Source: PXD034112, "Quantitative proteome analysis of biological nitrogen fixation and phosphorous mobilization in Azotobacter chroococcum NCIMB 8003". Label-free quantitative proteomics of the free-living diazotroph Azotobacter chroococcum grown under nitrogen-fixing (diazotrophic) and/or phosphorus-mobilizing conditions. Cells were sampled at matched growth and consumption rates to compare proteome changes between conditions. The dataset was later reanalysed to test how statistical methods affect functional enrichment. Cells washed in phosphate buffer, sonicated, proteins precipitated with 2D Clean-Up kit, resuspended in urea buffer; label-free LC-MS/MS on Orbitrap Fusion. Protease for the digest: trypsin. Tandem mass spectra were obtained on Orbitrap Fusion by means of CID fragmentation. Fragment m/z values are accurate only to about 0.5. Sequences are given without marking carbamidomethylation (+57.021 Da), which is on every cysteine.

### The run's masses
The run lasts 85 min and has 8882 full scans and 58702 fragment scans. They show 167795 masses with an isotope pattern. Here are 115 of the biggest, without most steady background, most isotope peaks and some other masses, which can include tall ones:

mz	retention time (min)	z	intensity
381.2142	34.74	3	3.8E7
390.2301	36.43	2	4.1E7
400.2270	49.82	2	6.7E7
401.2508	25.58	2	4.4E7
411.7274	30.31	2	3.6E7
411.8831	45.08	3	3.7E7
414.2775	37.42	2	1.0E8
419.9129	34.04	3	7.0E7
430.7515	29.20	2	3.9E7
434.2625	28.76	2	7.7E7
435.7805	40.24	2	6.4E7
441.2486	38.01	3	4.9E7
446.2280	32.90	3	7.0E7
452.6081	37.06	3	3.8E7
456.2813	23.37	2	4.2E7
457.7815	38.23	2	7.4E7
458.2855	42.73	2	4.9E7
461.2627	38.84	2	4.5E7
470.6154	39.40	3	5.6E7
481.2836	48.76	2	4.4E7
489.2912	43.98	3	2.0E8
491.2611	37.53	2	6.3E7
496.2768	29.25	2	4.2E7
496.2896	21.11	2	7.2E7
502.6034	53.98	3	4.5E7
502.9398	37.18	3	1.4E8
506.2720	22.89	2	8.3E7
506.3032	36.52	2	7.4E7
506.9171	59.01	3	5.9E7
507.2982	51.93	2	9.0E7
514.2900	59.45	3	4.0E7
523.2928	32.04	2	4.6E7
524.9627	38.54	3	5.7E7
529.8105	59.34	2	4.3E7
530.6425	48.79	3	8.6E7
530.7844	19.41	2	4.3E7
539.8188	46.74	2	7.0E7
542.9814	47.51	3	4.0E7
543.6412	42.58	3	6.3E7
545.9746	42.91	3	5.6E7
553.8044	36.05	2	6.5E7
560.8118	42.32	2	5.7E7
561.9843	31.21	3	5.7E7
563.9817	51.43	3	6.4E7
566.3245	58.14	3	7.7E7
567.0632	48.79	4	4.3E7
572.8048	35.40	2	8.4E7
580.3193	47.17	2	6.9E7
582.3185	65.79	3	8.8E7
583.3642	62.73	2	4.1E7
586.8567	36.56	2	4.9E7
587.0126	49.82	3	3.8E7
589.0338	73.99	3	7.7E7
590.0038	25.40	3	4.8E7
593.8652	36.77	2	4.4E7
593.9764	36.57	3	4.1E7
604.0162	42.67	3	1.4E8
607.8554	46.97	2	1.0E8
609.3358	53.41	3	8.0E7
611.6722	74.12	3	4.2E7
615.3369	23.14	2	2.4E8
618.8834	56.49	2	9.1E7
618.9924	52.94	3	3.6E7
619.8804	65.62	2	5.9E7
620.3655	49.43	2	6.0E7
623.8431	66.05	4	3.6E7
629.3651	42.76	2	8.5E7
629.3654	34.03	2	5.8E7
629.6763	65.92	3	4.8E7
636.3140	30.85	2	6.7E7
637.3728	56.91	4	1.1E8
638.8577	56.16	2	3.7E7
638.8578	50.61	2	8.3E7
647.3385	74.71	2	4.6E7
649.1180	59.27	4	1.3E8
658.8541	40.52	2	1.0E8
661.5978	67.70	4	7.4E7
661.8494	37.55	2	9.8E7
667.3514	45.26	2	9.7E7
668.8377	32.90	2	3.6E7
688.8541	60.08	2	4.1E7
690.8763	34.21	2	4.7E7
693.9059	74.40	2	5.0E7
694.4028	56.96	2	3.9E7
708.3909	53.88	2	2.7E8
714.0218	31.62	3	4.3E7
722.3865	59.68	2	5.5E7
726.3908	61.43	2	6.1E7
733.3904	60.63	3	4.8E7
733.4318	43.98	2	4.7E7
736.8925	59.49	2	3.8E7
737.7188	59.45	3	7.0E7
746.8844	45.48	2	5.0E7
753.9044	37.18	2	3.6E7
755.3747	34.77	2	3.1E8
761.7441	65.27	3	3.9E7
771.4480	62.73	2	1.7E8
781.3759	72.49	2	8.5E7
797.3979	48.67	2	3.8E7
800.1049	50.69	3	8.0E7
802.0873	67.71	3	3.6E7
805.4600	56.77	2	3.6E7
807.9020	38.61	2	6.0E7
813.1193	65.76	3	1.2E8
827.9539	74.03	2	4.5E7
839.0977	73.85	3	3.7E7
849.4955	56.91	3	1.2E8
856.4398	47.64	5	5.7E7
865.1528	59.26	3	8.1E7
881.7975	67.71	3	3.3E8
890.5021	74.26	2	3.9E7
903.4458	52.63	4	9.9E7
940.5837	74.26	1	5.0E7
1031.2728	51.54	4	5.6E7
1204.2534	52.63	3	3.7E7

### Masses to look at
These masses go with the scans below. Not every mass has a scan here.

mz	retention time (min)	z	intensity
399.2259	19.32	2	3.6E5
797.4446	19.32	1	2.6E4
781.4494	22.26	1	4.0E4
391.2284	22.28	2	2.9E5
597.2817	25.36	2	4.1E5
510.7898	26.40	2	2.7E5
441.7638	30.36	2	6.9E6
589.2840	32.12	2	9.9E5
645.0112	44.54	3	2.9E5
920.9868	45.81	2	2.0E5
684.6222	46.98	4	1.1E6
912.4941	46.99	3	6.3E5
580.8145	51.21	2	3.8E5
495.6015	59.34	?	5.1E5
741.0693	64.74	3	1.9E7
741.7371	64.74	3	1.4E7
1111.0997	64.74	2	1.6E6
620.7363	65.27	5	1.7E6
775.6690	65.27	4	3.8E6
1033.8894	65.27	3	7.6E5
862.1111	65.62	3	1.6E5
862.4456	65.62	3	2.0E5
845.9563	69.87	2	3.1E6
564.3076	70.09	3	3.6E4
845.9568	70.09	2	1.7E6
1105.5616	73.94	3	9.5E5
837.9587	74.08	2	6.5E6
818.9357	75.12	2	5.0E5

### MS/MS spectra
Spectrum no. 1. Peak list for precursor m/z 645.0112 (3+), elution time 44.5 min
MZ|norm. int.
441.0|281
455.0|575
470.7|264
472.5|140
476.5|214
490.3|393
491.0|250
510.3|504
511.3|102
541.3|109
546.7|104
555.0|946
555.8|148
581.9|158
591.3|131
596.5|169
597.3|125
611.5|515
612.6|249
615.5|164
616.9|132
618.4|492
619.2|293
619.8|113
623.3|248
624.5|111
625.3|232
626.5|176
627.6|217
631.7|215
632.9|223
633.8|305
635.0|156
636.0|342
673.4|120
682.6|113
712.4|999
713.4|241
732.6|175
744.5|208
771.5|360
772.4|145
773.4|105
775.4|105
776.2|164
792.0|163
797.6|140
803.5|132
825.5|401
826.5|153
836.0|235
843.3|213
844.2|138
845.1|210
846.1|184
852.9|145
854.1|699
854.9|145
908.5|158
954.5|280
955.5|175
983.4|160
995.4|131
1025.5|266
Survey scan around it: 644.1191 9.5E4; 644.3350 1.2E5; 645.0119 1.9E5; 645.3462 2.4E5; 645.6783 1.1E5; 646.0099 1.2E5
What it could be:
* LISRPGFHAELSDYTAR	confident, 99%
Ion assignments:
| m/z | ion |
|---|---|
| 510.3 | y4 |
| 625.3 | y5 |
| 712.4 | y6 |
| 825.5 | y7 |
| 954.5 | y8 |
| 1025.5 | y9 |
| 581.9 | y10++ |
| 732.6 | y13++ |
| 854.1 | y15++ |
| 771.5 | b7 |
| 908.5 | b8 |
| 455.0 | b8++ |
| 490.3 | b9++ |
| 555.0 | b10++ |
| 611.5 | b11++ |
| 596.5 | a6 |
| 511.3 | y4 isotope |
| 713.4 | y6 isotope |
| 772.4 | b7 isotope |
| 826.5 | y7 isotope |
| 955.5 | y8 isotope |

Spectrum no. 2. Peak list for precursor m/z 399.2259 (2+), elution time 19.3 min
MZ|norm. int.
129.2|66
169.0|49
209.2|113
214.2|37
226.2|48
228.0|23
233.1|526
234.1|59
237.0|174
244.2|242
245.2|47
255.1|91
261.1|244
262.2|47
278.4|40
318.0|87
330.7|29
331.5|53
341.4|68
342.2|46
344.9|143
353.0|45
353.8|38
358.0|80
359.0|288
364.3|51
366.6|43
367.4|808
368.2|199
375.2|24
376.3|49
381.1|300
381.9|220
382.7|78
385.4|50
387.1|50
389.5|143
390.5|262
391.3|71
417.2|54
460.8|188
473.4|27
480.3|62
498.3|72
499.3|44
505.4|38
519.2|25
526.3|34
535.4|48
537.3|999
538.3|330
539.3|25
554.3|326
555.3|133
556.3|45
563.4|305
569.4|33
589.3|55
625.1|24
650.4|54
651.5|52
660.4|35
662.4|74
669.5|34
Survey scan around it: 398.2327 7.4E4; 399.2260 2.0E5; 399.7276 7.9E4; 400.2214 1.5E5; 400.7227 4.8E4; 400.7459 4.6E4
What it could be:
* M[Oxidation]IGVHPK	confident, 99%
Ion assignments:
| m/z | ion |
|---|---|
| 244.2 | y2 |
| 480.3 | y4 |
| 537.3 | y5 |
| 650.4 | y6 |
| 261.1 | b2 |
| 318.0 | b3 |
| 417.2 | b4 |
| 554.3 | b5 |
| 226.2 | y2-H2O |
| 233.1 | a2 |
| 390.5 | parent-H2O++ |
| 538.3 | y5 isotope |
| 555.3 | b5 isotope |

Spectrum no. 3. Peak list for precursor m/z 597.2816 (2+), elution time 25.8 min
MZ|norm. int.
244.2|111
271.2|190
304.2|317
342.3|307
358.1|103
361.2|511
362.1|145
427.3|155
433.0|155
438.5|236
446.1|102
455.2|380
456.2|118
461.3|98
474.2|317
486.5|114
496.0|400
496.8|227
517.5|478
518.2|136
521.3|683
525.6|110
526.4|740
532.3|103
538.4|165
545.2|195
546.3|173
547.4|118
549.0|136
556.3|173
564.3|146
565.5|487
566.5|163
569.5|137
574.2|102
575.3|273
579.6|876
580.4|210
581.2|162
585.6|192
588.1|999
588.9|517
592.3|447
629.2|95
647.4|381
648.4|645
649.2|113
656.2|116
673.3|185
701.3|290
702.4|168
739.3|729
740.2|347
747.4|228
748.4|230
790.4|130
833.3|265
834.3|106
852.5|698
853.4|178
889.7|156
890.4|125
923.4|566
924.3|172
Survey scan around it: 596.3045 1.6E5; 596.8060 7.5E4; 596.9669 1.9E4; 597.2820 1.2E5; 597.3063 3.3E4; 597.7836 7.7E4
What it could be:
* AAQALM[Oxidation]ACGER	confident, 99%
Ion assignments:
| m/z | ion |
|---|---|
| 304.2 | y2 |
| 361.2 | y3 |
| 521.3 | y4 |
| 592.3 | y5 |
| 739.3 | y6 |
| 852.5 | y7 |
| 923.4 | y8 |
| 526.4 | y9++ |
| 271.2 | b3 |
| 455.2 | b5 |
| 673.3 | b7 |
| 833.3 | b8 |
| 890.4 | b9 |
| 588.1 | parent-H2O++ |
| 362.1 | y3 isotope |
| 456.2 | b5 isotope |
| 740.2 | y6 isotope |
| 834.3 | b8 isotope |
| 853.4 | y7 isotope |
| 924.3 | y8 isotope |

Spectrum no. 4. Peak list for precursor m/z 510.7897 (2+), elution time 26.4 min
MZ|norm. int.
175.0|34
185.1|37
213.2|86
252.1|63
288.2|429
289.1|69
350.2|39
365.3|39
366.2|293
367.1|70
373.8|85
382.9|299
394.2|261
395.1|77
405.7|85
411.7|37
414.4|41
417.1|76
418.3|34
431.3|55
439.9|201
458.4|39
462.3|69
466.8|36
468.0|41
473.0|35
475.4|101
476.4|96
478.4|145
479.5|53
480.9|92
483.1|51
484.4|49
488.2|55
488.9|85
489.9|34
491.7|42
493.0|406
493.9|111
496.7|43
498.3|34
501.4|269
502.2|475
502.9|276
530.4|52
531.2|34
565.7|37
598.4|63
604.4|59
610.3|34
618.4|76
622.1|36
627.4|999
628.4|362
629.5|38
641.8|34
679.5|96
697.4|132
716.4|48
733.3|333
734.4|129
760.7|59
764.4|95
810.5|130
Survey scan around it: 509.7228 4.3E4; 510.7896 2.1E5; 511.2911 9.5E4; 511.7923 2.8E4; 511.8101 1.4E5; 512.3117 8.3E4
What it could be:
* AANHPLELR	confident, 99%
Ion assignments:
| m/z | ion |
|---|---|
| 288.2 | y2 |
| 530.4 | y4 |
| 627.4 | y5 |
| 764.4 | y6 |
| 382.9 | y6++ |
| 439.9 | y7++ |
| 475.4 | y8++ |
| 394.2 | b4 |
| 604.4 | b6 |
| 733.3 | b7 |
| 373.8 | y6-H2O++ |
| 716.4 | b7-NH3 |
| 366.2 | a4 |
| 502.2 | parent-H2O++ |
| 395.1 | b4 isotope |
| 628.4 | y5 isotope |
| 734.4 | b7 isotope |

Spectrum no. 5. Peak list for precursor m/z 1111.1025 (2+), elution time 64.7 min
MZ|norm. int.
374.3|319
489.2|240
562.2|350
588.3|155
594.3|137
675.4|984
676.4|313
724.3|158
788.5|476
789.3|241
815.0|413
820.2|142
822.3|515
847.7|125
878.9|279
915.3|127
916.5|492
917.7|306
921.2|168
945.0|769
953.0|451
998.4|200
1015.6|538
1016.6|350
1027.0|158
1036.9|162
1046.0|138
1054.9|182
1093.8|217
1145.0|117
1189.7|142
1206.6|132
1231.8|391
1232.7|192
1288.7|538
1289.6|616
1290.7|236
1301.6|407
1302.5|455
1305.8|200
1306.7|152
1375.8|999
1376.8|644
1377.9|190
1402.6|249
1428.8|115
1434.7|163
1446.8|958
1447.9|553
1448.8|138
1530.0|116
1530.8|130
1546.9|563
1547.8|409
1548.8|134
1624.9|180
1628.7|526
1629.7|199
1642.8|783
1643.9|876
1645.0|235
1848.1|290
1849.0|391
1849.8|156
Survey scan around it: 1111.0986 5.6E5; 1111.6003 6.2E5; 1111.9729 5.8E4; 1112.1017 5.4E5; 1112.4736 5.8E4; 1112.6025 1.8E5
What it could be:
* IGFFNPVASGSEVKLSVDQAR	confident, 99%
Ion assignments:
| m/z | ion |
|---|---|
| 374.3 | y3 |
| 489.2 | y4 |
| 588.3 | y5 |
| 675.4 | y6 |
| 788.5 | y7 |
| 916.5 | y8 |
| 1015.6 | y9 |
| 1231.8 | y11 |
| 1288.7 | y12 |
| 1375.8 | y13 |
| 1446.8 | y14 |
| 724.3 | y14++ |
| 1642.8 | y16 |
| 822.3 | y16++ |
| 878.9 | y17++ |
| 953.0 | y18++ |
| 1054.9 | y20++ |
| 1206.6 | b12 |
| 1305.8 | b13 |
| 1546.9 | b15 |
| 1848.1 | b18 |
| 998.4 | y9-NH3 |
| 1428.8 | y14-H2O |
| 1624.9 | y16-H2O |
| 562.2 | b5-NH3 |
| 1530.0 | b15-NH3 |
| 789.3 | y7 isotope |
| 917.7 | y8 isotope |
| 1016.6 | y9 isotope |
| 1232.7 | y11 isotope |
| 1306.7 | b13 isotope |
| 1376.8 | y13 isotope |
| 1447.9 | y14 isotope |
| 1530.8 | b15-NH3 isotope |
| 1547.8 | b15 isotope |
| 1643.9 | y16 isotope |
| 1849.0 | b18 isotope |

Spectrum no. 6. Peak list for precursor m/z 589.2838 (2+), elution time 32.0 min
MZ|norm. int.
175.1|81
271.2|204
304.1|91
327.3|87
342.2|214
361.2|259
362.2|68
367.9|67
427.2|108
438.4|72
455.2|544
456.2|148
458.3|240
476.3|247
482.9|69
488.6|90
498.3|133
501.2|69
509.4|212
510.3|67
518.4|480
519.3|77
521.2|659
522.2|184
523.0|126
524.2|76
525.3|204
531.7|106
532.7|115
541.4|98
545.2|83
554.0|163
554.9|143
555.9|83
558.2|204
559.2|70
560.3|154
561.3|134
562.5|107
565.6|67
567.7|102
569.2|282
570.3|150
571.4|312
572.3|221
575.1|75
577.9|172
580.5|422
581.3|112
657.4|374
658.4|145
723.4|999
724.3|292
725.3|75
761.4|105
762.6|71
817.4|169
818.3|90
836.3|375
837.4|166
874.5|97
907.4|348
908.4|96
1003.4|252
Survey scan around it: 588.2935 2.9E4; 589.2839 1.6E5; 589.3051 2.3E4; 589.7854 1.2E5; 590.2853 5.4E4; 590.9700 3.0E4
Compared with scan 3, this peptide measures about 16.00 Da lighter. Recurring here: scan 3's b3, b5, y2, y3 and y4. Moved by the same mass: that scan's b7 to 657.4, b8 to 817.4, b9 to 874.5, y6 to 723.4, y7 to 836.3.
What it could be:
* AAQALMACGER	confident, 99%
Ion assignments:
| m/z | ion |
|---|---|
| 175.1 | y1 |
| 304.1 | y2 |
| 361.2 | y3 |
| 521.2 | y4 |
| 723.4 | y6 |
| 836.3 | y7 |
| 907.4 | y8 |
| 518.4 | y9++ |
| 554.0 | y10++ |
| 271.2 | b3 |
| 342.2 | b4 |
| 455.2 | b5 |
| 657.4 | b7 |
| 817.4 | b8 |
| 874.5 | b9 |
| 1003.4 | b10 |
| 575.1 | y5-NH3 |
| 438.4 | b5-NH3 |
| 569.2 | b6-NH3 |
| 580.5 | parent-H2O++ |
| 456.2 | b5 isotope |
| 522.2 | y4 isotope |
| 658.4 | b7 isotope |
| 724.3 | y6 isotope |
| 818.3 | b8 isotope |
| 837.4 | y7 isotope |
| 908.4 | y8 isotope |

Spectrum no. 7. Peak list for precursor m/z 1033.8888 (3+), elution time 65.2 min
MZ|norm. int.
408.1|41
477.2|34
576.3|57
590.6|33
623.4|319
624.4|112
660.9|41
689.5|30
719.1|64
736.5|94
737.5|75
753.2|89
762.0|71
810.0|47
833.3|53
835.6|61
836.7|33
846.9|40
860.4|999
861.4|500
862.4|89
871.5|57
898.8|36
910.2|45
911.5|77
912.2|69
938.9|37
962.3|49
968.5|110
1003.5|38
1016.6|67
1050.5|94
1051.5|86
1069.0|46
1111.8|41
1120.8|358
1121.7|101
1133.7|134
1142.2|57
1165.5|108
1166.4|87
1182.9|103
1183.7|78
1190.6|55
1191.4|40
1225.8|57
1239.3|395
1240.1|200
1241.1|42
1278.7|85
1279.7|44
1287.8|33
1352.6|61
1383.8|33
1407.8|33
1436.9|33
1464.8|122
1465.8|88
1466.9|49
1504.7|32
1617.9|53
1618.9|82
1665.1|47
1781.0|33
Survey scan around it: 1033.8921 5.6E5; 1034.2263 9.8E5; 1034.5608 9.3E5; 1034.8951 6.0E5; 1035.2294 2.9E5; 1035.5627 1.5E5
What it could be: no reliable match

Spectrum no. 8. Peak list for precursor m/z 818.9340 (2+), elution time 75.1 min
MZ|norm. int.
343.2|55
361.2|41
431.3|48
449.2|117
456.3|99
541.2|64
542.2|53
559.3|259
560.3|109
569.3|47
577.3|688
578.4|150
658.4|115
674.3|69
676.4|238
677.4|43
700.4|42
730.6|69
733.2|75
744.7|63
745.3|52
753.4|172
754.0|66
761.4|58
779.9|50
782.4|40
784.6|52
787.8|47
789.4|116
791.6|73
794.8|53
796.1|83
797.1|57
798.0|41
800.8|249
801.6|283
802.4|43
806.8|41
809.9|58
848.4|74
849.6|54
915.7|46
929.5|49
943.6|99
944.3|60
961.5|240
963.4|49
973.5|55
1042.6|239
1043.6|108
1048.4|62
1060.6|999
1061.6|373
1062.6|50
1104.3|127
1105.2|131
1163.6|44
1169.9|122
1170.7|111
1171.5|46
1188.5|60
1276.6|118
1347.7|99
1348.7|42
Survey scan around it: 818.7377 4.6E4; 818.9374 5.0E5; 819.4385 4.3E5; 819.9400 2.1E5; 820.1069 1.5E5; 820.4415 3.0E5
What it could be:
* FSLTQPSSISDIAGTL	confident, 99%
Ion assignments:
| m/z | ion |
|---|---|
| 361.2 | y4 |
| 676.4 | y7 |
| 789.4 | y8 |
| 963.4 | y10 |
| 1060.6 | y11 |
| 1188.5 | y12 |
| 449.2 | b4 |
| 577.3 | b5 |
| 674.3 | b6 |
| 761.4 | b7 |
| 848.4 | b8 |
| 961.5 | b9 |
| 1048.4 | b10 |
| 1163.6 | b11 |
| 1276.6 | b12 |
| 1347.7 | b13 |
| 343.2 | y4-H2O |
| 456.3 | y5-H2O |
| 658.4 | y7-H2O |
| 1042.6 | y11-H2O |
| 431.3 | b4-H2O |
| 559.3 | b5-H2O |
| 943.6 | b9-H2O |
| 809.9 | parent-H2O++ |
| 578.4 | b5 isotope |
| 677.4 | y7 isotope |
| 1043.6 | y11-H2O isotope |
| 1061.6 | y11 isotope |
| 1348.7 | b13 isotope |

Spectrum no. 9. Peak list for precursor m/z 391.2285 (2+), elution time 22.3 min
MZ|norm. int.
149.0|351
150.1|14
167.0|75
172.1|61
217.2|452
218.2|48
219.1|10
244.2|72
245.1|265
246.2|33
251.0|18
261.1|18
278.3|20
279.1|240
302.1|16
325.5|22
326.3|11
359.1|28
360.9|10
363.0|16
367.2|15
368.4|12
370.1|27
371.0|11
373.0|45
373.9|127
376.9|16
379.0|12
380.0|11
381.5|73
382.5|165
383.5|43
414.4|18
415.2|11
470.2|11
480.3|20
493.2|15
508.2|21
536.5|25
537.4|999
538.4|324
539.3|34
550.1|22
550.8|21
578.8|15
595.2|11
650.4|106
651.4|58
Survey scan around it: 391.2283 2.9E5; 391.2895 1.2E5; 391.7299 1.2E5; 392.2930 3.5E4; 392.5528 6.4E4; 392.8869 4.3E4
Against scan 2, this peptide measures about 15.99 Da lighter. The peaks in common include scan 2's y2, y5 and y6. Moved by the same mass: that scan's b2 to 245.1.
What it could be:
* MIGVHPK	confident, 99%
Ion assignments:
| m/z | ion |
|---|---|
| 244.2 | y2 |
| 537.4 | y5 |
| 650.4 | y6 |
| 245.1 | b2 |
| 217.2 | a2 |
| 382.5 | parent-H2O++ |
| 651.4 | y6 isotope |

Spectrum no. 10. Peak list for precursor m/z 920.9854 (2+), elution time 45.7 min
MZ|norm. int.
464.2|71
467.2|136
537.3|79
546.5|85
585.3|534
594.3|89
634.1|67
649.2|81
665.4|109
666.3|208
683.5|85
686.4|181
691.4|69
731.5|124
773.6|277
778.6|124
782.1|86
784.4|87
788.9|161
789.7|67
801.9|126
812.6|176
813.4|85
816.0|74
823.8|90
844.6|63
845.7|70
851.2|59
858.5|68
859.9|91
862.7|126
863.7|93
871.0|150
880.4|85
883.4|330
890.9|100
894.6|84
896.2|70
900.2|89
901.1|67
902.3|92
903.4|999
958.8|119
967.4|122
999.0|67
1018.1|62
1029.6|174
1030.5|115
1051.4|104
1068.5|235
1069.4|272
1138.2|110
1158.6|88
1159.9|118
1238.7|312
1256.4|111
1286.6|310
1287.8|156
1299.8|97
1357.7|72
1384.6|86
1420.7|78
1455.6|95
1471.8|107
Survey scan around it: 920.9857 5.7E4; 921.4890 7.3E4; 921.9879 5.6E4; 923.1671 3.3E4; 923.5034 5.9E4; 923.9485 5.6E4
What it could be:
* QLELAGAEANASTPNVQK	confident, 99%
Ion assignments:
| m/z | ion |
|---|---|
| 585.3 | y5 |
| 686.4 | y6 |
| 773.6 | y7 |
| 844.6 | y8 |
| 1029.6 | y10 |
| 1158.6 | y11 |
| 1286.6 | y13 |
| 1357.7 | y14 |
| 683.5 | b7 |
| 812.6 | b8 |
| 883.4 | b9 |
| 1068.5 | b11 |
| 467.2 | b4-NH3 |
| 537.3 | b5-H2O |
| 594.3 | b6-H2O |
| 665.4 | b7-H2O |
| 666.3 | b7-NH3 |
| 1238.7 | b13-H2O |
| 784.4 | a8 |
| 1030.5 | y10 isotope |

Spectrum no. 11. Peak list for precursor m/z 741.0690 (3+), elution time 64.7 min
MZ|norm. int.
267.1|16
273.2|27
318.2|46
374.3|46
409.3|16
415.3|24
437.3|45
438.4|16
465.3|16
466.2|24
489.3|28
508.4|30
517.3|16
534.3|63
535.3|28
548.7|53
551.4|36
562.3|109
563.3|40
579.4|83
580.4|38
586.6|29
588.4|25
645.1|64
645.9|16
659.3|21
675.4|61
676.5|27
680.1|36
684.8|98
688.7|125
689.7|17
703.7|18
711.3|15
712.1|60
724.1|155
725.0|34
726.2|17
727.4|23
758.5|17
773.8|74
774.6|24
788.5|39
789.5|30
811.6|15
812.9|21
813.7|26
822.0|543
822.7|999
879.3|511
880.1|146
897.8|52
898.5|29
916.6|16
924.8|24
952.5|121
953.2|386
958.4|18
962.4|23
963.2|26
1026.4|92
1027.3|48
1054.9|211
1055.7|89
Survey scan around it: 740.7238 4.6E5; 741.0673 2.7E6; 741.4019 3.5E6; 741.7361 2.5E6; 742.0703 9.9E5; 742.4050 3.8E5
Same neutral mass as scan 5, at another charge and at about the same time. The peaks in common include that scan's y5, y6, y7, y14++, y16++, y17++, y18++ and y20++.
What it could be:
* IGFFNPVASGSEVKLSVDQAR	confident, 99%
Ion assignments:
| m/z | ion |
|---|---|
| 374.3 | y3 |
| 489.3 | y4 |
| 588.4 | y5 |
| 675.4 | y6 |
| 788.5 | y7 |
| 688.7 | y13++ |
| 724.1 | y14++ |
| 822.0 | y16++ |
| 879.3 | y17++ |
| 952.5 | y18++ |
| 1026.4 | y19++ |
| 684.8 | y19+++ |
| 1054.9 | y20++ |
| 318.2 | b3 |
| 579.4 | b5 |
| 924.8 | b18++ |
| 898.5 | y8-H2O |
| 562.3 | b5-NH3 |
| 563.3 | b5-NH3 isotope |
| 580.4 | b5 isotope |

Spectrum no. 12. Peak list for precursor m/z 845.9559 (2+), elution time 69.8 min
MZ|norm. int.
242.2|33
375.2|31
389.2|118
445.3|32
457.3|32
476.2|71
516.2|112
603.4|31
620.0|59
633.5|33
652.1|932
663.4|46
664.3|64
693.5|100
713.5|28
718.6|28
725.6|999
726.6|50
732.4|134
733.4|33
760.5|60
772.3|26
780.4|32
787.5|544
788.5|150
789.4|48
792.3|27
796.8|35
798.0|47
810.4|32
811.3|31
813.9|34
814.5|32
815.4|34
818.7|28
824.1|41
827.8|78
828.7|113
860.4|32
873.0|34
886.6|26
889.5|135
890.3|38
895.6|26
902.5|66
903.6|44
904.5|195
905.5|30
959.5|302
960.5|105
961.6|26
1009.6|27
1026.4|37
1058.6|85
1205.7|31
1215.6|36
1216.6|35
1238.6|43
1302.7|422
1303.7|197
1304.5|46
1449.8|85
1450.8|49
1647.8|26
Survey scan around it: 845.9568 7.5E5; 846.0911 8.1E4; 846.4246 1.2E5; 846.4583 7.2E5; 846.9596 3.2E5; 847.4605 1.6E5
What it could be:
* LQFPM[Oxidation]VGDPTLTISR	confident, 99%
Ion assignments:
| m/z | ion |
|---|---|
| 375.2 | y3 |
| 476.2 | y4 |
| 787.5 | y7 |
| 902.5 | y8 |
| 959.5 | y9 |
| 1058.6 | y10 |
| 1205.7 | y11 |
| 603.4 | y11++ |
| 1302.7 | y12 |
| 652.1 | y12++ |
| 1449.8 | y13 |
| 725.6 | y13++ |
| 242.2 | b2 |
| 389.2 | b3 |
| 732.4 | b6 |
| 904.5 | b8 |
| 1215.6 | b11 |
| 772.3 | b7-NH3 |
| 886.6 | b8-H2O |
| 733.4 | b6 isotope |
| 788.5 | y7 isotope |
| 903.6 | y8 isotope |
| 905.5 | b8 isotope |
| 960.5 | y9 isotope |
| 1303.7 | y12 isotope |
| 1450.8 | y13 isotope |

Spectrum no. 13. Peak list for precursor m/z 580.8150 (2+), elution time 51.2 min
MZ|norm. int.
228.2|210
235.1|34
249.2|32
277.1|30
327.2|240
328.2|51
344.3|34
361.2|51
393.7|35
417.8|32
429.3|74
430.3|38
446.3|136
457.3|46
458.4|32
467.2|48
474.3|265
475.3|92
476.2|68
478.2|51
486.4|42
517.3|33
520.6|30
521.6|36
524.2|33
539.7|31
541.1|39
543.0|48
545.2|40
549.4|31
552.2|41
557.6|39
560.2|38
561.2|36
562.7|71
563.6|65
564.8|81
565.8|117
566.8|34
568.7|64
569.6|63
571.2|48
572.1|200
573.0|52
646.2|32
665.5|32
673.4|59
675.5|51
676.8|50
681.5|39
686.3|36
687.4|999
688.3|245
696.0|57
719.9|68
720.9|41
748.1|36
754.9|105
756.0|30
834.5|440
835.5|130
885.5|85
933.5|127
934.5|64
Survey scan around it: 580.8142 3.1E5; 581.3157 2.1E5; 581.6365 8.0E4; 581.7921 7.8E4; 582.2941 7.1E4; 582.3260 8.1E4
What it could be:
* LNVFPDGGVSR	confident, 99%
Ion assignments:
| m/z | ion |
|---|---|
| 361.2 | y3 |
| 475.3 | y5 |
| 687.4 | y7 |
| 834.5 | y8 |
| 933.5 | y9 |
| 228.2 | b2 |
| 327.2 | b3 |
| 474.3 | b4 |
| 446.3 | a4 |
| 572.1 | parent-H2O++ |
| 688.3 | y7 isotope |
| 835.5 | y8 isotope |
| 934.5 | y9 isotope |

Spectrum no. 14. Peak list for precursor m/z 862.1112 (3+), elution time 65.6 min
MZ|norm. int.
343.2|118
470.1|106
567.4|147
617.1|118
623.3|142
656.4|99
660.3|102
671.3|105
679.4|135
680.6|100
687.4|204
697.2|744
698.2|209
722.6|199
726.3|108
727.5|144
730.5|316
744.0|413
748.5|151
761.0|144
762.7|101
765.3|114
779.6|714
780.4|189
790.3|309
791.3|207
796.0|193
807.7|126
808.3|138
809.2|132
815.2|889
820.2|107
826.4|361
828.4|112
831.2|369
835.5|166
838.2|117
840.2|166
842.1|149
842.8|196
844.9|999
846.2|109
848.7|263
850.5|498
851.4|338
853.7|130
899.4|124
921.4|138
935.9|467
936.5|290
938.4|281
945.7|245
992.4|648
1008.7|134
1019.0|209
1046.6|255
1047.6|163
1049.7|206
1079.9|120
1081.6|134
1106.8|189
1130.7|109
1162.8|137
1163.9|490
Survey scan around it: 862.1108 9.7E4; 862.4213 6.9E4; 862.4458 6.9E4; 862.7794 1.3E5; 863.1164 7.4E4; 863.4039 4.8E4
What it could be:
* EENDNLQLAALEQEEKQAATLAR	fairly confident, 90%
Ion assignments:
| m/z | ion |
|---|---|
| 730.5 | y7 |
| 744.0 | y13++ |
| 779.6 | y14++ |
| 815.2 | y15++ |
| 935.9 | y17++ |
| 1106.8 | y20++ |
| 1163.9 | y21++ |
| 470.1 | b4-H2O |
| 697.2 | b6-H2O |
| 938.4 | b8-H2O |
| 1081.6 | b10-NH3 |
| 790.3 | b14-H2O++ |
| 687.4 | y12++ or a6 |
| 992.4 | y18++ or b17++ |
| 698.2 | b6-H2O isotope |

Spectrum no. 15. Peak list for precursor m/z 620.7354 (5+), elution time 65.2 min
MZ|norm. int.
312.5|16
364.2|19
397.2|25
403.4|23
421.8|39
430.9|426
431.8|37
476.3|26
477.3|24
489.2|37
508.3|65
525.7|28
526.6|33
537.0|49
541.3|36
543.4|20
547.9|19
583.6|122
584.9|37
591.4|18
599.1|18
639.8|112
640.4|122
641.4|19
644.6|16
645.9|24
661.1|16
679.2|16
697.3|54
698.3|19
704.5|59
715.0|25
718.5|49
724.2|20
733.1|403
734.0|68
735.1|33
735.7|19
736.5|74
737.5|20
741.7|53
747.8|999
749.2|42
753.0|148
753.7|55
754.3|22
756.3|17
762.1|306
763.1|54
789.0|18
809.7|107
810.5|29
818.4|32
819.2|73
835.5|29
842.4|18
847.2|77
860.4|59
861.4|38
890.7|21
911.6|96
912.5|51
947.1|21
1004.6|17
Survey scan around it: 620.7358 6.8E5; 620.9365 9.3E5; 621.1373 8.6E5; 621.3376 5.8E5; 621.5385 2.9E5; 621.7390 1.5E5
What it could be: unassigned

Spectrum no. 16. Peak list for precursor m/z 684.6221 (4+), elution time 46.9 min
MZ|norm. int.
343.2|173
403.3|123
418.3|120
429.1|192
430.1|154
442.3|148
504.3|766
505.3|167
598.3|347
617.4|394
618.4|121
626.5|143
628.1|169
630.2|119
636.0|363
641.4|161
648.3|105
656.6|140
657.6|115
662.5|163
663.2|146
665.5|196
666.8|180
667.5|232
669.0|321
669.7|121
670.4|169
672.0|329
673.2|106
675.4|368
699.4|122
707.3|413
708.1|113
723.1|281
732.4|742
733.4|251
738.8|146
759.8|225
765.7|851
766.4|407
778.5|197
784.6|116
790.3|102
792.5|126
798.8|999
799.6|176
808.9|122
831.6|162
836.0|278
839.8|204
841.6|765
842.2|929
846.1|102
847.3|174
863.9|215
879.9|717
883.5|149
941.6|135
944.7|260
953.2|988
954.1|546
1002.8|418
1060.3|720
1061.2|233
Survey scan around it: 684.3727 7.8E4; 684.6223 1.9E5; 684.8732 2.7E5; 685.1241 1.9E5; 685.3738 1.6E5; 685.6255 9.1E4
What it could be:
* VNEVQAGRPTEVREEPLVDLTKQQ	confident, 99%
Ion assignments:
| m/z | ion |
|---|---|
| 403.3 | y3 |
| 504.3 | y4 |
| 617.4 | y5 |
| 732.4 | y6 |
| 831.6 | y7 |
| 944.7 | y8 |
| 941.6 | y16++ |
| 765.7 | y20+++ |
| 798.8 | y21+++ |
| 841.6 | y22+++ |
| 879.9 | y23+++ |
| 343.2 | b3 |
| 442.3 | b4 |
| 641.4 | b6 |
| 598.3 | b16+++ |
| 953.2 | b17++ |
| 636.0 | b17+++ |
| 1002.8 | b18++ |
| 669.0 | b18+++ |
| 1060.3 | b19++ |
| 707.3 | b19+++ |
| 505.3 | y4 isotope |
| 618.4 | y5 isotope |
| 733.4 | y6 isotope |

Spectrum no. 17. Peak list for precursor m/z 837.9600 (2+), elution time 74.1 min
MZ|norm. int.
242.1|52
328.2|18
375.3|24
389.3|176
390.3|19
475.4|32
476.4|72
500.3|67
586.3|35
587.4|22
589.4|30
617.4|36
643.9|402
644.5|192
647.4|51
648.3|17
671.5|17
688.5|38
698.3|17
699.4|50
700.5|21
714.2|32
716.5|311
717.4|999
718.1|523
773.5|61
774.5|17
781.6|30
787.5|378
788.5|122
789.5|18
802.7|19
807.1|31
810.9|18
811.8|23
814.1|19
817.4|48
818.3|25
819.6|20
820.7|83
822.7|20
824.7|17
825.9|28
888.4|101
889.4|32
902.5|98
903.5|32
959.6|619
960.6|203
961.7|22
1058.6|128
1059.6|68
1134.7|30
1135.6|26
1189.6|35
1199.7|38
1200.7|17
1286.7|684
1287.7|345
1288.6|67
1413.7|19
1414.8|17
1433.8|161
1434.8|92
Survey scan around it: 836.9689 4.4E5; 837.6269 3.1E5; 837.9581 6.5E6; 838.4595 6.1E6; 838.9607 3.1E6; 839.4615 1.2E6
Against scan 12, this peptide measures about 15.99 Da lighter. Shared peaks include that scan's b2, b3, y3, y4, y7, y8, y9 and y10. Shifted by that mass: that scan's b6 to 716.5, b8 to 888.4, b11 to 1199.7, y11 to 1189.6, y12 to 1286.7.
What it could be:
* LQFPMVGDPTLTISR	confident, 99%
Ion assignments:
| m/z | ion |
|---|---|
| 375.3 | y3 |
| 476.4 | y4 |
| 589.4 | y5 |
| 787.5 | y7 |
| 902.5 | y8 |
| 959.6 | y9 |
| 1058.6 | y10 |
| 1189.6 | y11 |
| 1286.7 | y12 |
| 643.9 | y12++ |
| 1433.8 | y13 |
| 717.4 | y13++ |
| 781.6 | y14++ |
| 242.1 | b2 |
| 389.3 | b3 |
| 617.4 | b5 |
| 716.5 | b6 |
| 773.5 | b7 |
| 888.4 | b8 |
| 1199.7 | b11 |
| 586.3 | y11-H2O++ |
| 699.4 | b6-NH3 |
| 688.5 | a6 |
| 390.3 | b3 isotope |
| 700.5 | b6-NH3 isotope |
| 774.5 | b7 isotope |
| 788.5 | y7 isotope |
| 889.4 | b8 isotope |
| 903.5 | y8 isotope |
| 960.6 | y9 isotope |
| 1059.6 | y10 isotope |
| 1200.7 | b11 isotope |
| 1287.7 | y12 isotope |
| 1434.8 | y13 isotope |

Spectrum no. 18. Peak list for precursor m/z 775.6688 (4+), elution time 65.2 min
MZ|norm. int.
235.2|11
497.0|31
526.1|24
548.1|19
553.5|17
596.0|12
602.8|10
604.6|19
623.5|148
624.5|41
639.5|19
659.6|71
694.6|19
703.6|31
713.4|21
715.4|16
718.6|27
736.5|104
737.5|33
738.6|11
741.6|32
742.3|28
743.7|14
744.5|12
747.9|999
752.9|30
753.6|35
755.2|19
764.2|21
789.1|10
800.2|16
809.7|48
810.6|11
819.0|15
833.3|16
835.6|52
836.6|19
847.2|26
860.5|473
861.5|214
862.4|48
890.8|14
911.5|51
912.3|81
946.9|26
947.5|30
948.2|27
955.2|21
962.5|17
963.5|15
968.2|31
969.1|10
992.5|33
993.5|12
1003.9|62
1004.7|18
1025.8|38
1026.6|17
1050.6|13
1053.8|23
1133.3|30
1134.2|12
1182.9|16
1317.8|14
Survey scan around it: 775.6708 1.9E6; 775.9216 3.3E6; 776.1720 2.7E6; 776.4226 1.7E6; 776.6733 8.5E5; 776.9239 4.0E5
What it could be: unidentified

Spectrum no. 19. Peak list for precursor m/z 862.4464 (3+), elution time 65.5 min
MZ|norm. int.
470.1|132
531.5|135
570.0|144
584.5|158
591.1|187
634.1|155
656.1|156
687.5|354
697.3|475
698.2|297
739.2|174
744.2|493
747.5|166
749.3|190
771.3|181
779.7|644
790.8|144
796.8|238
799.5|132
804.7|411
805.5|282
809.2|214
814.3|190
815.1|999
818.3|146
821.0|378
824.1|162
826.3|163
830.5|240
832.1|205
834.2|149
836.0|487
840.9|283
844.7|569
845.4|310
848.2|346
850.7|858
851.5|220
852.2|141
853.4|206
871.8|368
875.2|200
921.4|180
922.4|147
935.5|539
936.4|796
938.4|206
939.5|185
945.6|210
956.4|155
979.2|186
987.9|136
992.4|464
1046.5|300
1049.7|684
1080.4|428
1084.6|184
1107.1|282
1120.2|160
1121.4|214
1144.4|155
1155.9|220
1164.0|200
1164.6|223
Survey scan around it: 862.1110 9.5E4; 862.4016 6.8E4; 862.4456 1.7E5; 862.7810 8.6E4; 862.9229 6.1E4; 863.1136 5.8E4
What it could be:
* EENDNLQLAALEQEEKQAATLAR with an M+1 precursor	confident, 98%
Ion assignments:
| m/z | ion |
|---|---|
| 687.5 | y12++ |
| 744.2 | y13++ |
| 779.7 | y14++ |
| 815.1 | y15++ |
| 871.8 | y16++ |
| 935.5 | y17++ |
| 1164.0 | y21++ |
| 956.4 | b8 |
| 799.5 | b14++ |
| 697.3 | b6-H2O |
| 826.3 | b7-NH3 |
| 938.4 | b8-H2O |
| 992.4 | y18++ or b17++ |

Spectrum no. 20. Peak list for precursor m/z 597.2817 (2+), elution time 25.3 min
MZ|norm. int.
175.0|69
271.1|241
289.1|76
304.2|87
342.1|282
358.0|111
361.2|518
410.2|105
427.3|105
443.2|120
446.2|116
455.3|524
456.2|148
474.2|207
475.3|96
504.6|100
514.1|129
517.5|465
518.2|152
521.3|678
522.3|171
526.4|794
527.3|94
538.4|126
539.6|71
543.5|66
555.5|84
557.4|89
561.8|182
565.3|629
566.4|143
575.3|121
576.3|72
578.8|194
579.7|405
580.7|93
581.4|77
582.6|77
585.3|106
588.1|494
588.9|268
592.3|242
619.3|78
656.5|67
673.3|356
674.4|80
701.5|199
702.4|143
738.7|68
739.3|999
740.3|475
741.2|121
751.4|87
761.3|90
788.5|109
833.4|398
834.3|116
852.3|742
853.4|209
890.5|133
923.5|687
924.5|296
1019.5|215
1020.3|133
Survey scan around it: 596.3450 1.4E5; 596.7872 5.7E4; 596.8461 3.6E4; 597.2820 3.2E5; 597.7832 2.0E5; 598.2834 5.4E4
Same precursor as scan 3. Shared peaks include scan 3's y2, y3, y4, y5, y6, y7, y8 and y9++.
What it could be:
* AAQALM[Oxidation]ACGER	confident, 99%
Ion assignments:
| m/z | ion |
|---|---|
| 175.0 | y1 |
| 304.2 | y2 |
| 361.2 | y3 |
| 521.3 | y4 |
| 592.3 | y5 |
| 739.3 | y6 |
| 852.3 | y7 |
| 923.5 | y8 |
| 526.4 | y9++ |
| 561.8 | y10++ |
| 271.1 | b3 |
| 342.1 | b4 |
| 455.3 | b5 |
| 673.3 | b7 |
| 833.4 | b8 |
| 890.5 | b9 |
| 1019.5 | b10 |
| 575.3 | y5-NH3 |
| 585.3 | b6-NH3 |
| 656.5 | b7-NH3 |
| 588.1 | parent-H2O++ |
| 456.2 | b5 isotope |
| 522.3 | y4 isotope |
| 674.4 | b7 isotope |
| 740.3 | y6 isotope |
| 853.4 | y7 isotope |
| 924.5 | y8 isotope |
| 1020.3 | b10 isotope |

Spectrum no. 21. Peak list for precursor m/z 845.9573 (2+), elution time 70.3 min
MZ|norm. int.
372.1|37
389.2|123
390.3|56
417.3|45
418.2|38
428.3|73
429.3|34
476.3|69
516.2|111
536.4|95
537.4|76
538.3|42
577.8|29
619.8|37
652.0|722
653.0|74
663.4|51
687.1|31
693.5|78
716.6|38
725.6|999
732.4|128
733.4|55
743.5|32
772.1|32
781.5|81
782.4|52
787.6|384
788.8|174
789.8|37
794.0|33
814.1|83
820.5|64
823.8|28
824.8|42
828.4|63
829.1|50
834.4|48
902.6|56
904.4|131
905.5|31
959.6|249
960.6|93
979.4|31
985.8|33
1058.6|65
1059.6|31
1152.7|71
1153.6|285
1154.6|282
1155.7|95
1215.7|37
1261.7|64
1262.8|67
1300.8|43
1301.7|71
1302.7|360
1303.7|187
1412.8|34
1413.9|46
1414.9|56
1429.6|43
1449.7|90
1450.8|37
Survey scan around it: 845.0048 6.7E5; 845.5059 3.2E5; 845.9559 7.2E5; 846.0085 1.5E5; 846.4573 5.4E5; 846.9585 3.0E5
The same precursor as scan 12. The peaks in common include scan 12's y7, y8, y9, y10, y12, y12++, y13 and y13++.
What it could be:
* LQFPM[Oxidation]VGDPTLTISR	confident, 99%
Ion assignments:
| m/z | ion |
|---|---|
| 476.3 | y4 |
| 787.6 | y7 |
| 902.6 | y8 |
| 959.6 | y9 |
| 1058.6 | y10 |
| 1302.7 | y12 |
| 652.0 | y12++ |
| 1449.7 | y13 |
| 725.6 | y13++ |
| 389.2 | b3 |
| 732.4 | b6 |
| 904.4 | b8 |
| 1215.7 | b11 |
| 1412.8 | b13-NH3 |
| 733.4 | b6 isotope |
| 788.8 | y7 isotope |
| 905.5 | b8 isotope |
| 960.6 | y9 isotope |
| 1059.6 | y10 isotope |
| 1303.7 | y12 isotope |
| 1450.8 | y13 isotope |

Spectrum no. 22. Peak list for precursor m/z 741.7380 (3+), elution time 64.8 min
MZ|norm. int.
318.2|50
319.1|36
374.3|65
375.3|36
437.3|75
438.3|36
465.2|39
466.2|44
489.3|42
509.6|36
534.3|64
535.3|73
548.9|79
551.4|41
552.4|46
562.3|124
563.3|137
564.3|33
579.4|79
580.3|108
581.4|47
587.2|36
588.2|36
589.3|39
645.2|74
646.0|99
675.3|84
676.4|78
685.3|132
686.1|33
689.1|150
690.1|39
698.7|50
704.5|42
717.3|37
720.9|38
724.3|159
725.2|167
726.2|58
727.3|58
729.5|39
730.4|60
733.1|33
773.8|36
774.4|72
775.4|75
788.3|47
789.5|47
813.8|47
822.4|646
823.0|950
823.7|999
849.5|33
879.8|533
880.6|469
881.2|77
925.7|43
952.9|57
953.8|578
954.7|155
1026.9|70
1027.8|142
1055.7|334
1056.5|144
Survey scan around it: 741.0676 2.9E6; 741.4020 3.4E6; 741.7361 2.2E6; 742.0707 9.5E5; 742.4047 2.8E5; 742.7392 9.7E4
What it could be:
* IGFFNPVASGSEVKLSVDQAR with an M+2 precursor	leaning, 80%
* IGFFNPVASGSEVKLSVDQ[Deamidated]AR with an M+1 precursor	doubtful, 20%
Either deamidation, or the instrument picked a heavier isotope.
Ion assignments (best match):
| m/z | ion |
|---|---|
| 374.3 | y3 |
| 489.3 | y4 |
| 675.3 | y6 |
| 788.3 | y7 |
| 724.3 | y14++ |
| 822.4 | y16++ |
| 318.2 | b3 |
| 465.2 | b4 |
| 579.4 | b5 |
| 775.4 | b7 |
| 717.3 | b14++ |
| 562.3 | b5-NH3 |

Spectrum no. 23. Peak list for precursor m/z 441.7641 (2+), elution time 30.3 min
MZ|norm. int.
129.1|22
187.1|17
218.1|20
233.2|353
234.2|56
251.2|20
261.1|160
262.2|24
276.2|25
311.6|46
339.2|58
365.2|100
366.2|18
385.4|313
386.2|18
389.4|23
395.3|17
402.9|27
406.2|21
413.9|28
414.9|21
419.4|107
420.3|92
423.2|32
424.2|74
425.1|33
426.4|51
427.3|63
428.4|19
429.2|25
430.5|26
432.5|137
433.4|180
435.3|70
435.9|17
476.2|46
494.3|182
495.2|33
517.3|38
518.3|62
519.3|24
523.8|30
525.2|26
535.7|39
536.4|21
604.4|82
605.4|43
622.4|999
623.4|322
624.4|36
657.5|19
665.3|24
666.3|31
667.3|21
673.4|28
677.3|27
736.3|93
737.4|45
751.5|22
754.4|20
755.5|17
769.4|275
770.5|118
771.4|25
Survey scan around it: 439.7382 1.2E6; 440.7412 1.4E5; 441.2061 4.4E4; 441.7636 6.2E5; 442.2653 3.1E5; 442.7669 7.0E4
What it could be:
* IFKEFAK	tentative, 50%
* LFKEFAK	tentative, 50%
Mass alone cannot separate the I and L versions.
Ion assignments (best match):
| m/z | ion |
|---|---|
| 218.1 | y2 |
| 365.2 | y3 |
| 494.3 | y4 |
| 622.4 | y5 |
| 769.4 | y6 |
| 385.4 | y6++ |
| 261.1 | b2 |
| 389.4 | b3 |
| 518.3 | b4 |
| 665.3 | b5 |
| 736.3 | b6 |
| 129.1 | y1-H2O |
| 476.2 | y4-H2O |
| 604.4 | y5-H2O |
| 233.2 | a2 |
| 432.5 | parent-H2O++ |
| 366.2 | y3 isotope |
| 495.2 | y4 isotope |
| 519.3 | b4 isotope |
| 605.4 | y5-H2O isotope |
| 623.4 | y5 isotope |
| 737.4 | b6 isotope |
| 770.5 | y6 isotope |

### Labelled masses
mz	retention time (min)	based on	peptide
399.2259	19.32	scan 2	M[Oxidation]IGVHPK
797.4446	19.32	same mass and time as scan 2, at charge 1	M[Oxidation]IGVHPK
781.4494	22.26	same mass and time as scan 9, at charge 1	MIGVHPK
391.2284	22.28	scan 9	MIGVHPK
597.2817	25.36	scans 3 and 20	AAQALM[Oxidation]ACGER
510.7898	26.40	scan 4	AANHPLELR
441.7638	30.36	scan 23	IFKEFAK (I or L uncertain)
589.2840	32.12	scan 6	AAQALMACGER
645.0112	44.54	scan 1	LISRPGFHAELSDYTAR
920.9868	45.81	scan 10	QLELAGAEANASTPNVQK
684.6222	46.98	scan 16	VNEVQAGRPTEVREEPLVDLTKQQ
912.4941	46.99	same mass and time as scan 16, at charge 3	VNEVQAGRPTEVREEPLVDLTKQQ
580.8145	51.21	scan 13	LNVFPDGGVSR
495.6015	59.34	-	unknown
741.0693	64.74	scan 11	IGFFNPVASGSEVKLSVDQAR
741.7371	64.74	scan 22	IGFFNPVASGSEVKLSVDQAR with an M+2 precursor (uncertain)
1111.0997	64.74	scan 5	IGFFNPVASGSEVKLSVDQAR
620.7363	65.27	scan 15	unknown
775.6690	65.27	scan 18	unknown
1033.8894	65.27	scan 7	unknown
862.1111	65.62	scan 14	EENDNLQLAALEQEEKQAATLAR
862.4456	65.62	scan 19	EENDNLQLAALEQEEKQAATLAR with an M+1 precursor
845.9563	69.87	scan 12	LQFPM[Oxidation]VGDPTLTISR
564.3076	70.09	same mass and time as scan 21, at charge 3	LQFPM[Oxidation]VGDPTLTISR
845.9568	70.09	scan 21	LQFPM[Oxidation]VGDPTLTISR
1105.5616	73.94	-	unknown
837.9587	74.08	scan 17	LQFPMVGDPTLTISR
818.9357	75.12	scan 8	FSLTQPSSISDIAGTL